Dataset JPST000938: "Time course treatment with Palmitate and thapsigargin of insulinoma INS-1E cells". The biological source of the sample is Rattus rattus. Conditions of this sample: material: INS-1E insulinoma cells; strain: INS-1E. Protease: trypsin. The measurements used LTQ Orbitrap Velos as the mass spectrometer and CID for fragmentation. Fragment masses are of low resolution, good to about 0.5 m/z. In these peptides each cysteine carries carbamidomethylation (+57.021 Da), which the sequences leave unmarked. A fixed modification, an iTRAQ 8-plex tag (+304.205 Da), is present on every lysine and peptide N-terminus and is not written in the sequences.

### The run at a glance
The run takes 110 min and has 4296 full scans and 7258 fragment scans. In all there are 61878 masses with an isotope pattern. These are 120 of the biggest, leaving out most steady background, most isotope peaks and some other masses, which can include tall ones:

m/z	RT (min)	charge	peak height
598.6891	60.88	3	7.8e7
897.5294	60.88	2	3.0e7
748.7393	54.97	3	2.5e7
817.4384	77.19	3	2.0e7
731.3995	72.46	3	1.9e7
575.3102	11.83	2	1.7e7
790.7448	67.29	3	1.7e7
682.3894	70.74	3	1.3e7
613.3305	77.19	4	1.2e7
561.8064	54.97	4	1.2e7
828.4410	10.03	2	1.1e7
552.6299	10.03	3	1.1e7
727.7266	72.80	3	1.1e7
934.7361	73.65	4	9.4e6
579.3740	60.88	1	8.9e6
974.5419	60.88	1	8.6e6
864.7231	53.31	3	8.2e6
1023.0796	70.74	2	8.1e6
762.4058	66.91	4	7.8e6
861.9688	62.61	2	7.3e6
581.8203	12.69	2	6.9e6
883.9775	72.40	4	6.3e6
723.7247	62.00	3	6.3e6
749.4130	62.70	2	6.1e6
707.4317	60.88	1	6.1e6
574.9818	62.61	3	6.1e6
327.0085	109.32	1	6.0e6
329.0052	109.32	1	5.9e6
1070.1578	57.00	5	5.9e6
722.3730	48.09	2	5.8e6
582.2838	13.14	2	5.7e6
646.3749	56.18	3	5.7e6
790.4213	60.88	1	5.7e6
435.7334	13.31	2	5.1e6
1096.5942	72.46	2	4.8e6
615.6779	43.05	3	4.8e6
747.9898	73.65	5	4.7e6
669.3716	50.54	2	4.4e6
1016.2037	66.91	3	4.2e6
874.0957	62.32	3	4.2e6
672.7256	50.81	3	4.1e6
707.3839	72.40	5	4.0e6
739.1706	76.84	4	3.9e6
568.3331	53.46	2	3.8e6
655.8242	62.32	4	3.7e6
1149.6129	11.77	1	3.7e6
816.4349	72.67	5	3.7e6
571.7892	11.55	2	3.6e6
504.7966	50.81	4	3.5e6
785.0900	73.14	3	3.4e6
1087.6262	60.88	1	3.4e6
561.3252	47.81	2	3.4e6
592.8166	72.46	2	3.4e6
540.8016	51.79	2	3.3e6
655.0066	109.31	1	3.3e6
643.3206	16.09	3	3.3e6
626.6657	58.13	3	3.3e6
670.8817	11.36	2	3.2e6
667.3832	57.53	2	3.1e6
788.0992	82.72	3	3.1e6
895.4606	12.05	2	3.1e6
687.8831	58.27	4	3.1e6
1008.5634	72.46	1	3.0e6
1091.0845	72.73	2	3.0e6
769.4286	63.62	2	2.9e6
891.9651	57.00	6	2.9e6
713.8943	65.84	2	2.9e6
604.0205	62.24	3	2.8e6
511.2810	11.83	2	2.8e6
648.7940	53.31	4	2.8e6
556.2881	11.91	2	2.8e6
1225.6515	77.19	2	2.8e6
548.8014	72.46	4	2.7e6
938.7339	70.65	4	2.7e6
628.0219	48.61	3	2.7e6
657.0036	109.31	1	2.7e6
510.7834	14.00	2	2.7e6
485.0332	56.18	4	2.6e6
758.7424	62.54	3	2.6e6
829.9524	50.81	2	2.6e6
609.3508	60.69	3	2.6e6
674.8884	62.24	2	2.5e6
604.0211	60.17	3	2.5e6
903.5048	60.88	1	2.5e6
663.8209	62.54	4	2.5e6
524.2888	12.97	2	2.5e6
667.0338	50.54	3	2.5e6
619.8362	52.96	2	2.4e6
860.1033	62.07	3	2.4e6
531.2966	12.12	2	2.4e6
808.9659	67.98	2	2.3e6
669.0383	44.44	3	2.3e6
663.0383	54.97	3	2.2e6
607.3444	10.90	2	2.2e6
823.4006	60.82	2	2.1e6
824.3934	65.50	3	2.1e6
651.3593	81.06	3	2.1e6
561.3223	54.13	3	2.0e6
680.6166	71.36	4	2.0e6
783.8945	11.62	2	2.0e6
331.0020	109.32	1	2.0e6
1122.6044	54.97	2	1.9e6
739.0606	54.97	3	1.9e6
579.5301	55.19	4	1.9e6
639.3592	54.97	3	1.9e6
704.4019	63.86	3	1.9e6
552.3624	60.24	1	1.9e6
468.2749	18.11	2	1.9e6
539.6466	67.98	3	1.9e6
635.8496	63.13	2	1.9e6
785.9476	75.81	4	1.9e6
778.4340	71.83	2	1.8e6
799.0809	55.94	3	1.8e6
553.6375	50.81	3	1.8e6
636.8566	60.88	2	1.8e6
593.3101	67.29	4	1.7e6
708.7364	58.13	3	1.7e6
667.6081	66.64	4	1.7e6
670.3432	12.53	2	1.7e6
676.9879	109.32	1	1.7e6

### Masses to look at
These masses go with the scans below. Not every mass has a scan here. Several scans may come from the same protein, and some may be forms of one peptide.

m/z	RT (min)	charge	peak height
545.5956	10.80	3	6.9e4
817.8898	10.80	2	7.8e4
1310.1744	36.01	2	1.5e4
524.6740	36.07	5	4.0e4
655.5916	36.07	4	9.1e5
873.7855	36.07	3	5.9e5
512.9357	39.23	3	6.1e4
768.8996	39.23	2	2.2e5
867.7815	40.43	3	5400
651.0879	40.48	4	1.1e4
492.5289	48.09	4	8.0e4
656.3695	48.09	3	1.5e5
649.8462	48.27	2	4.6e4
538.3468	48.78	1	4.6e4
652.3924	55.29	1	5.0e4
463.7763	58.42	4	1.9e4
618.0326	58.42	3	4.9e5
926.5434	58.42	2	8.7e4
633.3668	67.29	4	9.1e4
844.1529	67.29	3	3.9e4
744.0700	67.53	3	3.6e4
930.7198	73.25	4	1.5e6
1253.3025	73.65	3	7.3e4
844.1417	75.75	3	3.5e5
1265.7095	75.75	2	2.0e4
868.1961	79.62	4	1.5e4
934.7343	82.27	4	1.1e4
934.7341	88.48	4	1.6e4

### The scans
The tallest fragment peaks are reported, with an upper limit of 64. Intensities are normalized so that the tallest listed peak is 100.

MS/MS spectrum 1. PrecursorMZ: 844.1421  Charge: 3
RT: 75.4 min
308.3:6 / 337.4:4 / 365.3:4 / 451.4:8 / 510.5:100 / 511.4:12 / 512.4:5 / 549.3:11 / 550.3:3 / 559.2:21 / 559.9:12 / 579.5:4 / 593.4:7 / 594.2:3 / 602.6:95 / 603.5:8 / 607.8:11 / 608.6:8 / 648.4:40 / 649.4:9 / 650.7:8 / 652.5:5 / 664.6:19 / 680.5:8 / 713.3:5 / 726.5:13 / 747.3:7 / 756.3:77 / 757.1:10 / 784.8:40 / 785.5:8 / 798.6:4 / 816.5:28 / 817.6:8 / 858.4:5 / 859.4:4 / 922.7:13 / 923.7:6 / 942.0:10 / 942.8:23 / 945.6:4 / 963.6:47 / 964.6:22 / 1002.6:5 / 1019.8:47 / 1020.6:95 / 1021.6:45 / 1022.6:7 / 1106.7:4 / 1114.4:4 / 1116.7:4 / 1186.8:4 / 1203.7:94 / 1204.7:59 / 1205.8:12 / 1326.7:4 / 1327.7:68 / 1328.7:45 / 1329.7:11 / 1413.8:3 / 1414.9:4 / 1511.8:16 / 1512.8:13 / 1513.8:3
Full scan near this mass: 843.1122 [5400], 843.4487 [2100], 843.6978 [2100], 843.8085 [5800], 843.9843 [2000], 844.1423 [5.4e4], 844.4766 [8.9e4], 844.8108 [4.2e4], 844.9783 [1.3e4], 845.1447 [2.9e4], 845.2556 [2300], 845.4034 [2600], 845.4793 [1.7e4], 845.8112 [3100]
Explained peaks:
mz,ion
451.4,y1
579.5,y2
726.5,y3
922.7,y5
1019.8,y6
510.5,y6++
1106.7,y7
1203.7,y8
602.6,y8++
1413.8,y10
784.8,y12++
858.4,y13++
942.0,y15++
549.3,b2
648.4,b3
816.5,b5
963.6,b6
1020.6,b7
607.8,b9++
1327.7,b10
664.6,b10++
1511.8,b12
1186.8,y8-NH3
798.6,b5-H2O
945.6,b6-H2O
756.3,y11++ or b12++
550.3,b2 iso1
649.4,b3 iso1
817.6,b5 iso1
923.7,y5 iso1
964.6,b6 iso1
1021.6,b7 iso1
1204.7,y8 iso1
1328.7,b10 iso1
1512.8,b12 iso1
Plausible peptides: {"EDVPAFGPPLPSPPVFQK": "99%"}

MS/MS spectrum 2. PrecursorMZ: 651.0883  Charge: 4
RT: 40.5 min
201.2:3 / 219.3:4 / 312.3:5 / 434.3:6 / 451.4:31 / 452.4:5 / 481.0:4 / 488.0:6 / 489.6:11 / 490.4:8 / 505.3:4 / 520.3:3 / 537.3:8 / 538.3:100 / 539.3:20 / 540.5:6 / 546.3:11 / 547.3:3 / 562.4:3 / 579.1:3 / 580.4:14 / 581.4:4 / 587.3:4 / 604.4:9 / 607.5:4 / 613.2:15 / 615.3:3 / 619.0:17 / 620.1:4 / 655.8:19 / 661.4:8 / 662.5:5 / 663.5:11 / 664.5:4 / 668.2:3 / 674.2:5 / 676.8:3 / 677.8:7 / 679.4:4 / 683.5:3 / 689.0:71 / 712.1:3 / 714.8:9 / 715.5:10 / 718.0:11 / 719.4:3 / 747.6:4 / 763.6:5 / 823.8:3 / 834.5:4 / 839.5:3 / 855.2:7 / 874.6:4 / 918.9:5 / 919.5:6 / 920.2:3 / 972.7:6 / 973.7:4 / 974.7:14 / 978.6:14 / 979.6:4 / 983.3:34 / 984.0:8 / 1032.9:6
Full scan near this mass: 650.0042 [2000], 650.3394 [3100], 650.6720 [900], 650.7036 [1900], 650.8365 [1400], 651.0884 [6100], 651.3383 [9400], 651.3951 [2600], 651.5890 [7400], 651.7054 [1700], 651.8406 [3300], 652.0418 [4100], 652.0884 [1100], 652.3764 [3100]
Explained peaks:
mz,ion
451.4,y1
538.3,y2
655.8,y9++
505.3,b2
604.4,b3
719.4,b4
834.5,b5
546.3,b7++
714.8,b10++
763.6,b11++
918.9,b14++
983.3,b15++
452.4,y1 iso1
539.3,y2 iso1
Plausible peptides: {"EAVDDQESLHPS(-h2o)NQQVSK": "85%"}

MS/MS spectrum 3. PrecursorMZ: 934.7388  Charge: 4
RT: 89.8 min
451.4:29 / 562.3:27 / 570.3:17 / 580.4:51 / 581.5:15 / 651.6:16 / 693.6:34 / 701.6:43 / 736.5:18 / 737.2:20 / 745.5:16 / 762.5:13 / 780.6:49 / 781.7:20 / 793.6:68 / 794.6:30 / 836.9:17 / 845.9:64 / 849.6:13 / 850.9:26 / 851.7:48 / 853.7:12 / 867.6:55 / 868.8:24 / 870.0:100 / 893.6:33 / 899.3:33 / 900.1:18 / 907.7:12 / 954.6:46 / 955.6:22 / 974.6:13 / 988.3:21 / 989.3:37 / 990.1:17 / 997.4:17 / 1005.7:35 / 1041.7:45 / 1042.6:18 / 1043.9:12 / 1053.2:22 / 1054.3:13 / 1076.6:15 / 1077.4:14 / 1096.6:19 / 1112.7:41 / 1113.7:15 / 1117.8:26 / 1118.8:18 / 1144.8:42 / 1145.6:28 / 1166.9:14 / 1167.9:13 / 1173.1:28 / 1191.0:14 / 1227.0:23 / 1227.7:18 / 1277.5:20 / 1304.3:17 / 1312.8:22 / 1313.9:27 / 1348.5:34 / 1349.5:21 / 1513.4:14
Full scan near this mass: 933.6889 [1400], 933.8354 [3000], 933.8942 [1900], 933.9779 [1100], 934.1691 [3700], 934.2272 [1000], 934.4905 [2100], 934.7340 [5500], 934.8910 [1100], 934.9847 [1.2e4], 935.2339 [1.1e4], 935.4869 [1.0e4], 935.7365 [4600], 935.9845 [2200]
Explained peaks:
mz,ion
451.4,y1
580.4,y2
693.6,y3
780.6,y4
867.6,y5
954.6,y6
1041.7,y7
1112.7,y8
701.6,b6++
737.2,b7++
793.6,b8++
989.3,b11++
1053.2,b12++
1117.8,b13++
1227.0,b15++
1277.5,b16++
1312.8,b17++
1348.5,b18++
1513.4,b22-H2O++
849.6,b2-NH3 or y5-H2O
581.5,y2 iso1
781.7,y4 iso1
955.6,y6 iso1
1042.6,y7 iso1
1113.7,y8 iso1
Plausible peptides: {"EKLCYVALDFEQEM(ox)ATAASSSSLEK": "99%"}

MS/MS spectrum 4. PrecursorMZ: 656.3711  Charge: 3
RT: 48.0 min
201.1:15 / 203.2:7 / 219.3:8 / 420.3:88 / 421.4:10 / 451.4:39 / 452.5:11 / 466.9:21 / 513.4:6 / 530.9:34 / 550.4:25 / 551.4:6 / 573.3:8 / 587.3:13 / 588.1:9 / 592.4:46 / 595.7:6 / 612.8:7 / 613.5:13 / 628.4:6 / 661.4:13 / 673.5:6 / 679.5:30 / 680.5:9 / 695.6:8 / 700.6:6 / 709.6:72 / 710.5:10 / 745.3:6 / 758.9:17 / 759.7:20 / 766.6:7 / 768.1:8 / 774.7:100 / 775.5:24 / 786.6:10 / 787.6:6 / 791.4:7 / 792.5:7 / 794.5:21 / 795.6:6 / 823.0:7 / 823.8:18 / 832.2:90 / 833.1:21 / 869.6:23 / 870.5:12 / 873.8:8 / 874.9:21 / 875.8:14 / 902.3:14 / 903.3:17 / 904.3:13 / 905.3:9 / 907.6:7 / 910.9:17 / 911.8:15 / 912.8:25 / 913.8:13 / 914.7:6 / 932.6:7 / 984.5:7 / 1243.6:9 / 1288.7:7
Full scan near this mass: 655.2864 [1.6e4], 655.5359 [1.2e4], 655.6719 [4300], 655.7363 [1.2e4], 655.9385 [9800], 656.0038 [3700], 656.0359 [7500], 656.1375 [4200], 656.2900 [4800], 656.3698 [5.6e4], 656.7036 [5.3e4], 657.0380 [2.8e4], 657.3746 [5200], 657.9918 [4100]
Explained peaks:
mz,ion
451.4,y1
550.4,y2
679.5,y3
794.5,y4
907.6,y5
774.7,y10++
420.3,b1
932.6,b5
466.9,b5++
530.9,b6++
587.3,b7++
1288.7,b8
709.6,b9++
758.9,b10++
661.4,y3-H2O
673.5,b3-NH3
700.6,b9-H2O++
421.4,b1 iso1
452.5,y1 iso1
551.4,y2 iso1
680.5,y3 iso1
795.6,y4 iso1
Plausible peptides: {"DNRIEQLDEVK": "99%"}

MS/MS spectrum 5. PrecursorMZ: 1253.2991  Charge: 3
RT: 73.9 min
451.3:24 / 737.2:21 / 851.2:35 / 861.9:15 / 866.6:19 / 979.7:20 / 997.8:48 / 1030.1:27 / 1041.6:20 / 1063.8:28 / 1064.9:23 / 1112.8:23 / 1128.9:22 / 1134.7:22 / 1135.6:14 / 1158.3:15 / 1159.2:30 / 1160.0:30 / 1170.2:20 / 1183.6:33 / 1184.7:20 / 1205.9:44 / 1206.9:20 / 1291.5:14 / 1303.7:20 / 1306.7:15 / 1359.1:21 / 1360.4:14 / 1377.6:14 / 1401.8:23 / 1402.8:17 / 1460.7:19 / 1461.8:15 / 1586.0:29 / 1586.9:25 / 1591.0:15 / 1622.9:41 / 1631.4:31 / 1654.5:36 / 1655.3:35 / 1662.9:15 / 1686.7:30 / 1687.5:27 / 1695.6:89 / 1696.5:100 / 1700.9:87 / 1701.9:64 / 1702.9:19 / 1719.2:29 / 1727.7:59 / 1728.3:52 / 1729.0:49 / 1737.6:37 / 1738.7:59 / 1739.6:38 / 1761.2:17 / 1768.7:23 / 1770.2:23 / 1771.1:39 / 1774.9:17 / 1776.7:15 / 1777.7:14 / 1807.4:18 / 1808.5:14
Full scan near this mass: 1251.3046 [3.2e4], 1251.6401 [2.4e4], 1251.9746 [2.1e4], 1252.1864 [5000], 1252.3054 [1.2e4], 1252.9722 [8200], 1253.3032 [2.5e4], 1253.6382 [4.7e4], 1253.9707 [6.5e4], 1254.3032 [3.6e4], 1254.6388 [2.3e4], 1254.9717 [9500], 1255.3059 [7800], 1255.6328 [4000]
Against scan 3, this peptide measures about 21.95 Da heavier. Shared peaks include that scan's b7++, y1, y7 and y8. Shifted by that mass, divided by the ion's charge: that scan's b13++ to 1128.9, b18++ to 1359.1.
Explained peaks:
mz,ion
451.3,y1
1041.6,y7
1112.8,y8
1183.6,y9
1662.9,y24++
866.6,b2
979.7,b3
1401.8,b6
737.2,b7++
1586.0,b8
1700.9,b9
851.2,b9++
1128.9,b13++
1359.1,b18++
1654.5,b24++
1134.7,y18-H2O++
1170.2,y19-H2O++
1184.7,y9 iso1
1586.9,b8 iso1
1701.9,b9 iso1
Plausible peptides: {"EKLCYVALDFEQEM(ox)ATAASSSSLEK + a sodium ion in place of a proton (+21.982 Da) (site open)": "90%"}

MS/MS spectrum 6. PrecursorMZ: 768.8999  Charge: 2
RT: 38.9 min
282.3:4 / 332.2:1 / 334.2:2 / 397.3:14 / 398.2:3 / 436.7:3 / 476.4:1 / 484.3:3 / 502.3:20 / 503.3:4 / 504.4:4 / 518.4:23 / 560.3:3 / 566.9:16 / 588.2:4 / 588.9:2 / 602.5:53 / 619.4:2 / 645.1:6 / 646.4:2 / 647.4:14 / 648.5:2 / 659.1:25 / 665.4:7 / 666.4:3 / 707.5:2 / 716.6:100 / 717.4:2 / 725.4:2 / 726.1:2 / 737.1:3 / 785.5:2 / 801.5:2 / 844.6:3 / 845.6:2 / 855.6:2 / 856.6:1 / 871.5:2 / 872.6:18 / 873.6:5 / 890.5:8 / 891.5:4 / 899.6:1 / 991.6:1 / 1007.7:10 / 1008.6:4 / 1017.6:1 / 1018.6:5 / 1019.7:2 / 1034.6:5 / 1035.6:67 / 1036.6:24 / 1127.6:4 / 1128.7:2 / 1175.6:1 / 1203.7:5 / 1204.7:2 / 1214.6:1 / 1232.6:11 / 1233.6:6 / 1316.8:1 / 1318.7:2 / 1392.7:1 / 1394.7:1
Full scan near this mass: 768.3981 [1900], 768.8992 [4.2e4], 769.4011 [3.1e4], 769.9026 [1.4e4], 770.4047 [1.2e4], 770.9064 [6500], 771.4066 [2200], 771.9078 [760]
Explained peaks:
mz,ion
502.3,y5
665.4,y6
890.5,y9
518.4,b2
647.4,b3
872.6,b6
1035.6,b7
566.9,b8++
1203.7,b9
602.5,b9++
659.1,b10++
716.6,b11++
484.3,y5-H2O
855.6,b6-NH3
1017.6,b7-H2O
1018.6,b7-NH3
619.4,a3
844.6,a6
1007.7,a7
503.3,y5 iso1
648.5,b3 iso1
666.4,y6 iso1
856.6,b6-NH3 iso1
873.6,b6 iso1
891.5,y9 iso1
1019.7,b7-NH3 iso1
1036.6,b7 iso1
1204.7,b9 iso1
Plausible peptides: {"GREPGAYPALDS": "99%"}

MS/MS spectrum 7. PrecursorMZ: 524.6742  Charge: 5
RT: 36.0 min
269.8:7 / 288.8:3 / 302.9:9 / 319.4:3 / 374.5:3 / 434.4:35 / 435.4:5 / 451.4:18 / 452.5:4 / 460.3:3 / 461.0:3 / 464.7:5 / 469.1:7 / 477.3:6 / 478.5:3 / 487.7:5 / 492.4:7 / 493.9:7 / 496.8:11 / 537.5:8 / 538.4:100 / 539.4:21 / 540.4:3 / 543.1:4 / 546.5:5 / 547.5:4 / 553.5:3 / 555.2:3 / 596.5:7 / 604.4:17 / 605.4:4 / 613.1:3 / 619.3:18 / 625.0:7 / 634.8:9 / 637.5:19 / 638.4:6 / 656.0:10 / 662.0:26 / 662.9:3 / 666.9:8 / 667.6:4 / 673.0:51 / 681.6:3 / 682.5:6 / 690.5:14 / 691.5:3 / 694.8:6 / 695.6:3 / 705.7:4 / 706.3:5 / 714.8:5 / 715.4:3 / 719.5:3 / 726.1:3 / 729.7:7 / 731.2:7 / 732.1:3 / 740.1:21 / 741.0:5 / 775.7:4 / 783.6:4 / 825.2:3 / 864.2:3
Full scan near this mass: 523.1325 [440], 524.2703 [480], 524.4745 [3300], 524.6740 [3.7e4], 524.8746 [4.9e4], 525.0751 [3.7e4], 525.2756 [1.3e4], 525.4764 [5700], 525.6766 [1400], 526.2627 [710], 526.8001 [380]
Against scan 2, this peptide measures about 18.01 Da heavier. Recurring here: scan 2's b3, b4, y1 and y2.
Explained peaks:
mz,ion
451.4,y1
538.4,y2
637.5,y3
673.0,y15+++
434.4,b1
604.4,b3
302.9,b3++
719.5,b4
656.0,y9-H2O++
477.3,a2
435.4,b1 iso1
452.5,y1 iso1
539.4,y2 iso1
605.4,b3 iso1
638.4,y3 iso1
Plausible peptides: {"EAVDDQESLHPSNQQVSK": "99%"}

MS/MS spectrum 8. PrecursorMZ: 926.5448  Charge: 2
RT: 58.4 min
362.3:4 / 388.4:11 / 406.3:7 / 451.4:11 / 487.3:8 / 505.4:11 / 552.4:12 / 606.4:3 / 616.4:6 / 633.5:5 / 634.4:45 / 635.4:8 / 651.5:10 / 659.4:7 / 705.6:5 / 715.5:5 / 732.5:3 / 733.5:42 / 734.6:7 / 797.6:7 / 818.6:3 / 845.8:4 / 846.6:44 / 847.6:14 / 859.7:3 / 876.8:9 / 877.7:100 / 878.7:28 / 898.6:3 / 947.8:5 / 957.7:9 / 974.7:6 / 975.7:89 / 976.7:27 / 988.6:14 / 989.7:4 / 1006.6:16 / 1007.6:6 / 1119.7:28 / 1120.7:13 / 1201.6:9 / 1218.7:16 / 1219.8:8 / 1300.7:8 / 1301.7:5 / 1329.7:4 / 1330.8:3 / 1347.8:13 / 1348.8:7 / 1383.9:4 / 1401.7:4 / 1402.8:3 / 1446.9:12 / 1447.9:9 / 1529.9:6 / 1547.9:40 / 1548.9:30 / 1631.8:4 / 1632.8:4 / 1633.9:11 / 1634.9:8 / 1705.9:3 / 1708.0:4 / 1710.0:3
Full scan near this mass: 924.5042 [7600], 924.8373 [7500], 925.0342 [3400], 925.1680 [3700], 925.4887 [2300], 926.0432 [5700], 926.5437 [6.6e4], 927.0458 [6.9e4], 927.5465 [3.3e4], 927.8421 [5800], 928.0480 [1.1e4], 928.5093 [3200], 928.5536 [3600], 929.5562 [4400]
Explained peaks:
mz,ion
451.4,y1
552.4,y2
651.5,y3
877.7,y5
1006.6,y6
1119.7,y7
1218.7,y8
1347.8,y9
1446.9,y10
406.3,b1
505.4,b2
634.4,b3
733.5,b4
846.6,b5
975.7,b6
1201.6,b8
1300.7,b9
1401.7,b10
633.5,y3-H2O
859.7,y5-H2O
988.6,y6-H2O
1329.7,y9-H2O
487.3,b2-H2O
616.4,b3-H2O
715.5,b4-H2O
957.7,b6-H2O
1383.9,b10-H2O
606.4,a3
705.6,a4
818.6,a5
635.4,b3 iso1
734.6,b4 iso1
847.6,b5 iso1
878.7,y5 iso1
976.7,b6 iso1
989.7,y6-H2O iso1
1007.6,y6 iso1
1120.7,y7 iso1
1219.8,y8 iso1
1301.7,b9 iso1
1348.8,y9 iso1
1402.8,b10 iso1
1447.9,y10 iso1
Plausible peptides: {"TVEVLEPEVTK": "99%"}

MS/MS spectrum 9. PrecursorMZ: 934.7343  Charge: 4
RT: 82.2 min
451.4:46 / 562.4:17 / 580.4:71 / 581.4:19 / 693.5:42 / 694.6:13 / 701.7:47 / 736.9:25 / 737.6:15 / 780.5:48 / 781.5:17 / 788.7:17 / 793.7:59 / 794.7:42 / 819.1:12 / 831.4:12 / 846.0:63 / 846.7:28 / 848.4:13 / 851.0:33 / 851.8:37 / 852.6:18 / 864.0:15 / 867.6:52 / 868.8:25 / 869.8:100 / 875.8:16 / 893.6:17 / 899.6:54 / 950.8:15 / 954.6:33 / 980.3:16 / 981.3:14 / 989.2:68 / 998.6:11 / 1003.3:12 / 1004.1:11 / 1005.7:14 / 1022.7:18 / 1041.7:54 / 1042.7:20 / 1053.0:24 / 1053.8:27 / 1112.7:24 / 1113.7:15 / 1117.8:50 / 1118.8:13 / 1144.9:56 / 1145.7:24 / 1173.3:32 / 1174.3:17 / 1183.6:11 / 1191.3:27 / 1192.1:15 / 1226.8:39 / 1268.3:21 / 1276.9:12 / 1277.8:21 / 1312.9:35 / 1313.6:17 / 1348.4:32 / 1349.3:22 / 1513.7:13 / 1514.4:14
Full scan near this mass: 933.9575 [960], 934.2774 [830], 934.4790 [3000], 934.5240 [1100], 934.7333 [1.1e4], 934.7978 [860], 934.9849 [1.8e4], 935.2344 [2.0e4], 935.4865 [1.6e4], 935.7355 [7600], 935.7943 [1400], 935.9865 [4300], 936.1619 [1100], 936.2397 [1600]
Same precursor as scan 3, but 8 min earlier. Shared peaks include scan 3's y1, y2, y3, y4, y5, y6, y7 and y8.
Explained peaks:
mz,ion
451.4,y1
580.4,y2
693.5,y3
780.5,y4
867.6,y5
954.6,y6
1041.7,y7
1112.7,y8
1183.6,y9
701.7,b6++
793.7,b8++
851.0,b9++
989.2,b11++
1053.0,b12++
1117.8,b13++
1191.3,b14++
1226.8,b15++
1312.9,b17++
1348.4,b18++
1268.3,b16-H2O++
581.4,y2 iso1
694.6,y3 iso1
781.5,y4 iso1
868.8,y5 iso1
1042.7,y7 iso1
1113.7,y8 iso1
Plausible peptides: {"EKLCYVALDFEQEM(ox)ATAASSSSLEK": "99%"}

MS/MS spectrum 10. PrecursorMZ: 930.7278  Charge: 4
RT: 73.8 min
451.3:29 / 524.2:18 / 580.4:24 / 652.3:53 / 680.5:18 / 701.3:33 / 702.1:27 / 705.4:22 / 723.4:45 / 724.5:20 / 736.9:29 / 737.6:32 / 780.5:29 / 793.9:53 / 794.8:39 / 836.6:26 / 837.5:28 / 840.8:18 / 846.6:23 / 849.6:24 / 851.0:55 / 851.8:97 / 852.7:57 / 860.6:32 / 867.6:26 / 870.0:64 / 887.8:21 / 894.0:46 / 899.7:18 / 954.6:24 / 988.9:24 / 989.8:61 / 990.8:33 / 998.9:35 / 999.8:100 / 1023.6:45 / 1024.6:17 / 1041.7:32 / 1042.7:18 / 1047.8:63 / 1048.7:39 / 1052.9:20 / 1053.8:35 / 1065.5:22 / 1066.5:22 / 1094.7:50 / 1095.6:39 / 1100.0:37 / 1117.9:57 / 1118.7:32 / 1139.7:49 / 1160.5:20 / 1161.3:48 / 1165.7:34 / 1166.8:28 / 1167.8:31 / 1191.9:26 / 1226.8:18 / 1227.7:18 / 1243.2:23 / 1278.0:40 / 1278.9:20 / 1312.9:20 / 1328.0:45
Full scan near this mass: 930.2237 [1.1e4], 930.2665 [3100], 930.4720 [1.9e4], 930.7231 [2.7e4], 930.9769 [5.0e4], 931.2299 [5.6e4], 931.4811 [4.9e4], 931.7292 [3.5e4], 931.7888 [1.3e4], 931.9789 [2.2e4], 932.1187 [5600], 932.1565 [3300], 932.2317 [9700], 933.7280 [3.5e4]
Relative to scan 9, this peptide measures about 16.03 Da lighter. Shared peaks include scan 9's b12++, b13++, y1, y2, y4, y5, y6 and y7.
Explained peaks:
mz,ion
451.3,y1
580.4,y2
780.5,y4
867.6,y5
954.6,y6
1041.7,y7
1160.5,y19++
1139.7,b4
701.3,b6++
736.9,b7++
851.0,b9++
1052.9,b12++
1117.9,b13++
849.6,b2-NH3 or y5-H2O
1042.7,y7 iso1
Plausible peptides: {"EKLCYVALDFEQEMATAASSSSLEK": "90%"}

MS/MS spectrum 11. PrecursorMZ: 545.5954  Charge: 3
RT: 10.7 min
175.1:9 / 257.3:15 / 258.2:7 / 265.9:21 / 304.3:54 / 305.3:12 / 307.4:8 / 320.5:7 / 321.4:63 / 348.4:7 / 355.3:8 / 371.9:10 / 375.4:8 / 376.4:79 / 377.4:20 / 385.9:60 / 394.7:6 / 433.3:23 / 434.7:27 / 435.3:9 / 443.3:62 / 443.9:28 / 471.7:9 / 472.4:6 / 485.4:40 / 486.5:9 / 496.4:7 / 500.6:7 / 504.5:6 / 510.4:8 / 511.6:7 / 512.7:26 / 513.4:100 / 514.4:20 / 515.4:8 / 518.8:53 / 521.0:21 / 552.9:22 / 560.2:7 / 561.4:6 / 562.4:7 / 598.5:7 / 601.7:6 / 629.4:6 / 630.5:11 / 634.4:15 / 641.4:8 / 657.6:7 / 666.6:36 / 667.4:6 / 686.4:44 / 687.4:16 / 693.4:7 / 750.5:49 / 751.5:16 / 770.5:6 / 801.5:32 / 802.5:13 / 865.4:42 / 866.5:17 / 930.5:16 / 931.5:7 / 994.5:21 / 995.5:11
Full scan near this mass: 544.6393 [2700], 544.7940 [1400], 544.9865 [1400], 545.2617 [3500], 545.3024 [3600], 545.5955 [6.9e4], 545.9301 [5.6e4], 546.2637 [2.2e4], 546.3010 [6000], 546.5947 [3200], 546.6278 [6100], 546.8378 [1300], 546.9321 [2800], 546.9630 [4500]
Explained peaks:
mz,ion
175.1,y1
304.3,y2
433.3,y3
693.4,y5
750.5,y6
865.4,y7
994.5,y8
630.5,y10++
376.4,b1
513.4,b2
257.3,b2++
641.4,b3
321.4,b3++
770.5,b4
385.9,b4++
443.3,b5++
471.7,b6++
666.6,b9++
552.9,y9-H2O++
657.6,b9-H2O++
348.4,a1
485.4,a2
377.4,b1 iso1
514.4,b2 iso1
751.5,y6 iso1
866.5,y7 iso1
995.5,y8 iso1
Plausible peptides: {"AHQEN(deam)GM(ox)LEER": "99%"}

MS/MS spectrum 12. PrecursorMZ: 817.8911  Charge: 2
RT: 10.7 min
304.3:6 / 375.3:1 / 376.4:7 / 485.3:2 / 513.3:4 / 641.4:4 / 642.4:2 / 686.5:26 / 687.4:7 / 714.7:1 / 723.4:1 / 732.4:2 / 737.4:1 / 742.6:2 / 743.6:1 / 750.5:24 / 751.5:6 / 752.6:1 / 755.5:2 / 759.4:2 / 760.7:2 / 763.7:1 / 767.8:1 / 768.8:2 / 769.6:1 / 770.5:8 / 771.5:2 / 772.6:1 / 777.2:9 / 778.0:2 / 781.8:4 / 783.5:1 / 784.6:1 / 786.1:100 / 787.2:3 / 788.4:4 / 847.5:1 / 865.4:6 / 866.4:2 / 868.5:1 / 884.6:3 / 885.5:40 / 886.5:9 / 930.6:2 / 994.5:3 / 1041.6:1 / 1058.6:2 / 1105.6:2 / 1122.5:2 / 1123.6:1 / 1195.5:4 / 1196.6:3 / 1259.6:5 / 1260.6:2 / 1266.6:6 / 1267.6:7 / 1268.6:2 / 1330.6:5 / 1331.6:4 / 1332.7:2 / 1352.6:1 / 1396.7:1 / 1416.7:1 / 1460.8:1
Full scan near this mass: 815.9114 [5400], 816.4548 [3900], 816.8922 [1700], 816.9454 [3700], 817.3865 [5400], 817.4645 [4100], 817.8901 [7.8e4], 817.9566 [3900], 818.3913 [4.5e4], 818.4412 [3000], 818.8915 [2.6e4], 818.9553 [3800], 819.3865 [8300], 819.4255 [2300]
Same neutral mass as scan 11, at another charge and at about the same time. Shared peaks include scan 11's b1, b2, b3, b4, y2, y6, y7 and y8.
Explained peaks:
mz,ion
304.3,y2
750.5,y6
865.4,y7
994.5,y8
1259.6,y10
376.4,b1
513.3,b2
641.4,b3
770.5,b4
885.5,b5
1460.8,b10
732.4,y6-H2O
642.4,b3 iso1
751.5,y6 iso1
771.5,b4 iso1
866.4,y7 iso1
886.5,b5 iso1
1260.6,y10 iso1
Plausible peptides: {"AHQEN(deam)GM(ox)LEER": "99%"}

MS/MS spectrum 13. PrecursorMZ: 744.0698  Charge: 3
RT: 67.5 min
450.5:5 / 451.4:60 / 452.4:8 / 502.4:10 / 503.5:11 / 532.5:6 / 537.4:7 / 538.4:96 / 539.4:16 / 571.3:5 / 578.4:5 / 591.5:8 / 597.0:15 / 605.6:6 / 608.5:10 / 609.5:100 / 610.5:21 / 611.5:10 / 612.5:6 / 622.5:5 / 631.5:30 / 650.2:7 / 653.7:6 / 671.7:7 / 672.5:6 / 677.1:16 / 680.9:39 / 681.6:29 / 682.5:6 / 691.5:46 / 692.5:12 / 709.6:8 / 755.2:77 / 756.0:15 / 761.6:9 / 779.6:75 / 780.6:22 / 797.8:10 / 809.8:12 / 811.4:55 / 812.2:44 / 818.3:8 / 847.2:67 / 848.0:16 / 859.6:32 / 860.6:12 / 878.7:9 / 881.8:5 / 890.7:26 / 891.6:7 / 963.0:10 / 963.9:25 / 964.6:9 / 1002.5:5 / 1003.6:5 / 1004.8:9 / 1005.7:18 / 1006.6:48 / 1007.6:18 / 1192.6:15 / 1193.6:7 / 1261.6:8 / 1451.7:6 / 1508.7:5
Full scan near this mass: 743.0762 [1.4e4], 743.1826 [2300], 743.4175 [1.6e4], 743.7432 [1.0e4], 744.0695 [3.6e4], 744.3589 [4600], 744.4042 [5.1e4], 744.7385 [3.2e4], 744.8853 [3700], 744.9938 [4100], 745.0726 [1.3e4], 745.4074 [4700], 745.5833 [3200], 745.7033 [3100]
Explained peaks:
mz,ion
451.4,y1
538.4,y2
609.5,y3
779.6,y5
878.7,y6
578.4,b3
691.5,b4
859.6,b6
1006.6,b7
532.5,b8++
1192.6,b9
597.0,b9++
677.1,b10++
1451.7,b11
755.2,b12++
811.4,b13++
847.2,b14++
890.7,b15++
591.5,y3-H2O
761.6,y5-H2O or y12-H2O++
452.4,y1 iso1
539.4,y2 iso1
610.5,y3 iso1
692.5,b4 iso1
780.6,y5 iso1
1007.6,b7 iso1
1193.6,b9 iso1
Plausible peptides: {"TGDLPAFGECVGIASK": "99%"}

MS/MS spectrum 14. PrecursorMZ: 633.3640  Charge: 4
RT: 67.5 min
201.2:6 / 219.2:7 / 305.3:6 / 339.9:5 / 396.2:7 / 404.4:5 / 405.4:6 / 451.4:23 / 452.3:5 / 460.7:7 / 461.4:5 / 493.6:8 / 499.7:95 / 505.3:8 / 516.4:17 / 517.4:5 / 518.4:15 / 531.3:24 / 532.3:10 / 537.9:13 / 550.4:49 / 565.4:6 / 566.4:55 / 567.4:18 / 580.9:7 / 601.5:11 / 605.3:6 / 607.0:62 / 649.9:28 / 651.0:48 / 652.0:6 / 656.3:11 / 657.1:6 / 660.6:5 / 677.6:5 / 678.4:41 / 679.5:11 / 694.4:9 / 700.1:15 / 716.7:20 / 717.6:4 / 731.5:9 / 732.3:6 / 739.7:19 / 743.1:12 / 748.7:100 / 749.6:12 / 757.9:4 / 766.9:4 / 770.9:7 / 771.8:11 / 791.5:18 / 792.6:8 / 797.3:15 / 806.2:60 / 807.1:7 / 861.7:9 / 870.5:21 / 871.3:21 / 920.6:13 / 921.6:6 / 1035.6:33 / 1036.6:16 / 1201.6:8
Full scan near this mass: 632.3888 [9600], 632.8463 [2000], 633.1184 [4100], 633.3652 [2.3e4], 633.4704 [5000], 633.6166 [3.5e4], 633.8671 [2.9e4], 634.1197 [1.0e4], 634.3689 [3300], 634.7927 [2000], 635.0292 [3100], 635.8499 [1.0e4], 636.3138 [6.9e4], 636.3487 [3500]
Explained peaks:
mz,ion
451.4,y1
566.4,y2
550.4,y4++
607.0,y5++
700.1,y7++
748.7,y8++
499.7,y8+++
806.2,y9++
537.9,y9+++
870.5,y10++
531.3,b2
678.4,b3
791.5,b4
920.6,b5
1035.6,b6
518.4,b6++
716.7,b10++
766.9,b11++
739.7,y8-H2O++
861.7,y10-H2O++
1201.6,b8-H2O
601.5,b8-H2O++
651.0,b9-H2O++
452.3,y1 iso1
532.3,b2 iso1
567.4,y2 iso1
679.5,b3 iso1
792.6,b4 iso1
921.6,b5 iso1
1036.6,b6 iso1
Plausible peptides: {"PEFLEDPSVLTKDK": "90%"}

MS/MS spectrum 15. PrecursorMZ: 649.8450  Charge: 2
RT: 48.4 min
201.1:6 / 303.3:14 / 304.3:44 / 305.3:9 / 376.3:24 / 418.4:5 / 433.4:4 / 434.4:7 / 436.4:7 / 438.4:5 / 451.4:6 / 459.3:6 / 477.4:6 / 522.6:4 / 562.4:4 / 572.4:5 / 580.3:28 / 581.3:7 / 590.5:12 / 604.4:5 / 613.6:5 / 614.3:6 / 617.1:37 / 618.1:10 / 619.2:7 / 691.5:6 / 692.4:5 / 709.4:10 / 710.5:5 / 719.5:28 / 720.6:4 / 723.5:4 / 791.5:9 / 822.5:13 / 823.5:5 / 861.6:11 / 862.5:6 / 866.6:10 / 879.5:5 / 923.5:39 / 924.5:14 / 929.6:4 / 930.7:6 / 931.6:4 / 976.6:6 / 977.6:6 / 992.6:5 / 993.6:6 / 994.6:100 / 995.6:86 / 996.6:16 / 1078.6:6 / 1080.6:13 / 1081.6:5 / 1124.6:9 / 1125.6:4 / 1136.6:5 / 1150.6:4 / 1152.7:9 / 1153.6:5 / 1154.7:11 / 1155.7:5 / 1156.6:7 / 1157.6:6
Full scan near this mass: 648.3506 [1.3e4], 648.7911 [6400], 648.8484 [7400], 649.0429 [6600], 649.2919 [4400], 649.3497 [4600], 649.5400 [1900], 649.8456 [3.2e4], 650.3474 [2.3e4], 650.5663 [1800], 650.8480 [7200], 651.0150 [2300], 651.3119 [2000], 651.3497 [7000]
Explained peaks:
mz,ion
304.3,y2
433.4,y3
580.3,y4
709.4,y5
822.5,y6
923.5,y7
376.3,b1
477.4,b2
590.5,b3
719.5,b4
866.6,b5
1124.6,b7
459.3,b2-H2O
572.4,b3-H2O
977.6,b6-H2O
581.3,y4 iso1
710.5,y5 iso1
720.6,b4 iso1
823.5,y6 iso1
924.5,y7 iso1
1125.6,b7 iso1
Plausible peptides: {"ATLEFEER": "95%"}

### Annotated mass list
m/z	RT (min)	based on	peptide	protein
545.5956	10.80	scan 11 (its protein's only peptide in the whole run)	AHQEN(deam)GM(ox)LEER	Pak4 (rests on one peptide)
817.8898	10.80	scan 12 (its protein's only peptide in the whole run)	AHQEN(deam)GM(ox)LEER	Pak4 (rests on one peptide)
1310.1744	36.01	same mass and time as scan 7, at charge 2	EAVDDQESLHPSNQQVSK	Chgb
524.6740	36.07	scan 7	EAVDDQESLHPSNQQVSK	Chgb
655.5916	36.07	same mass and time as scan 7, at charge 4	EAVDDQESLHPSNQQVSK	Chgb
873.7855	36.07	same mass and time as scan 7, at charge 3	EAVDDQESLHPSNQQVSK	Chgb
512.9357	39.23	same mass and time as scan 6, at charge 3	GREPGAYPALDS	Chgb
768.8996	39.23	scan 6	GREPGAYPALDS	Chgb
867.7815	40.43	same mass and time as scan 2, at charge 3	EAVDDQESLHPS(-h2o)NQQVSK	Chgb
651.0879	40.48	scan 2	EAVDDQESLHPS(-h2o)NQQVSK	Chgb
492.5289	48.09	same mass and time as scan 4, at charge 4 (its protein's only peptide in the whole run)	DNRIEQLDEVK	Nisch (rests on one peptide)
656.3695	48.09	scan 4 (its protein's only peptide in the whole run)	DNRIEQLDEVK	Nisch (rests on one peptide)
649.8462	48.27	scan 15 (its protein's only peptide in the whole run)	ATLEFEER	Ssh2 (rests on one peptide)
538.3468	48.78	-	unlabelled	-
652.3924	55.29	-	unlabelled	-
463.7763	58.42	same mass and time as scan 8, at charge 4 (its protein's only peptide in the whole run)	TVEVLEPEVTK	Cyfip1 (rests on one peptide)
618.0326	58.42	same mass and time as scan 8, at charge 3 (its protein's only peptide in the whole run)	TVEVLEPEVTK	Cyfip1 (rests on one peptide)
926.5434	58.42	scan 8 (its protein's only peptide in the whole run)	TVEVLEPEVTK	Cyfip1 (rests on one peptide)
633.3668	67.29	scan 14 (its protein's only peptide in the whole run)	PEFLEDPSVLTKDK	Tmpo (rests on one peptide)
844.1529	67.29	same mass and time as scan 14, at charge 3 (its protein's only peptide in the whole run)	PEFLEDPSVLTKDK	Tmpo (rests on one peptide)
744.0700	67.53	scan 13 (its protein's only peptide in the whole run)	TGDLPAFGECVGIASK	Tln2 (rests on one peptide)
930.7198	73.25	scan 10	EKLCYVALDFEQEMATAASSSSLEK	Actg1 (or a close relative)
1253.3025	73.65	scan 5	EKLCYVALDFEQEM(ox)ATAASSSSLEK, carrying a sodium ion in place of a proton (+21.982 Da) at an undetermined site	Actg1 (or a close relative)
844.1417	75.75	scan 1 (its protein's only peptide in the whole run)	EDVPAFGPPLPSPPVFQK	Rap1gap2 (rests on one peptide)
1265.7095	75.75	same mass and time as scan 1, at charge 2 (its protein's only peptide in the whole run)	EDVPAFGPPLPSPPVFQK	Rap1gap2 (rests on one peptide)
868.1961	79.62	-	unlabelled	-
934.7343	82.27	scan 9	EKLCYVALDFEQEM(ox)ATAASSSSLEK	Actg1 (or a close relative)
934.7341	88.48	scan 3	EKLCYVALDFEQEM(ox)ATAASSSSLEK	Actg1 (or a close relative)

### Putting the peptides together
- Scans 2, 6 and 7: 2 peptides of Secretogranin-1 (Chgb, O35314, Rattus norvegicus). These scans cover residues 131-148 and 418-429 of its 675 residues.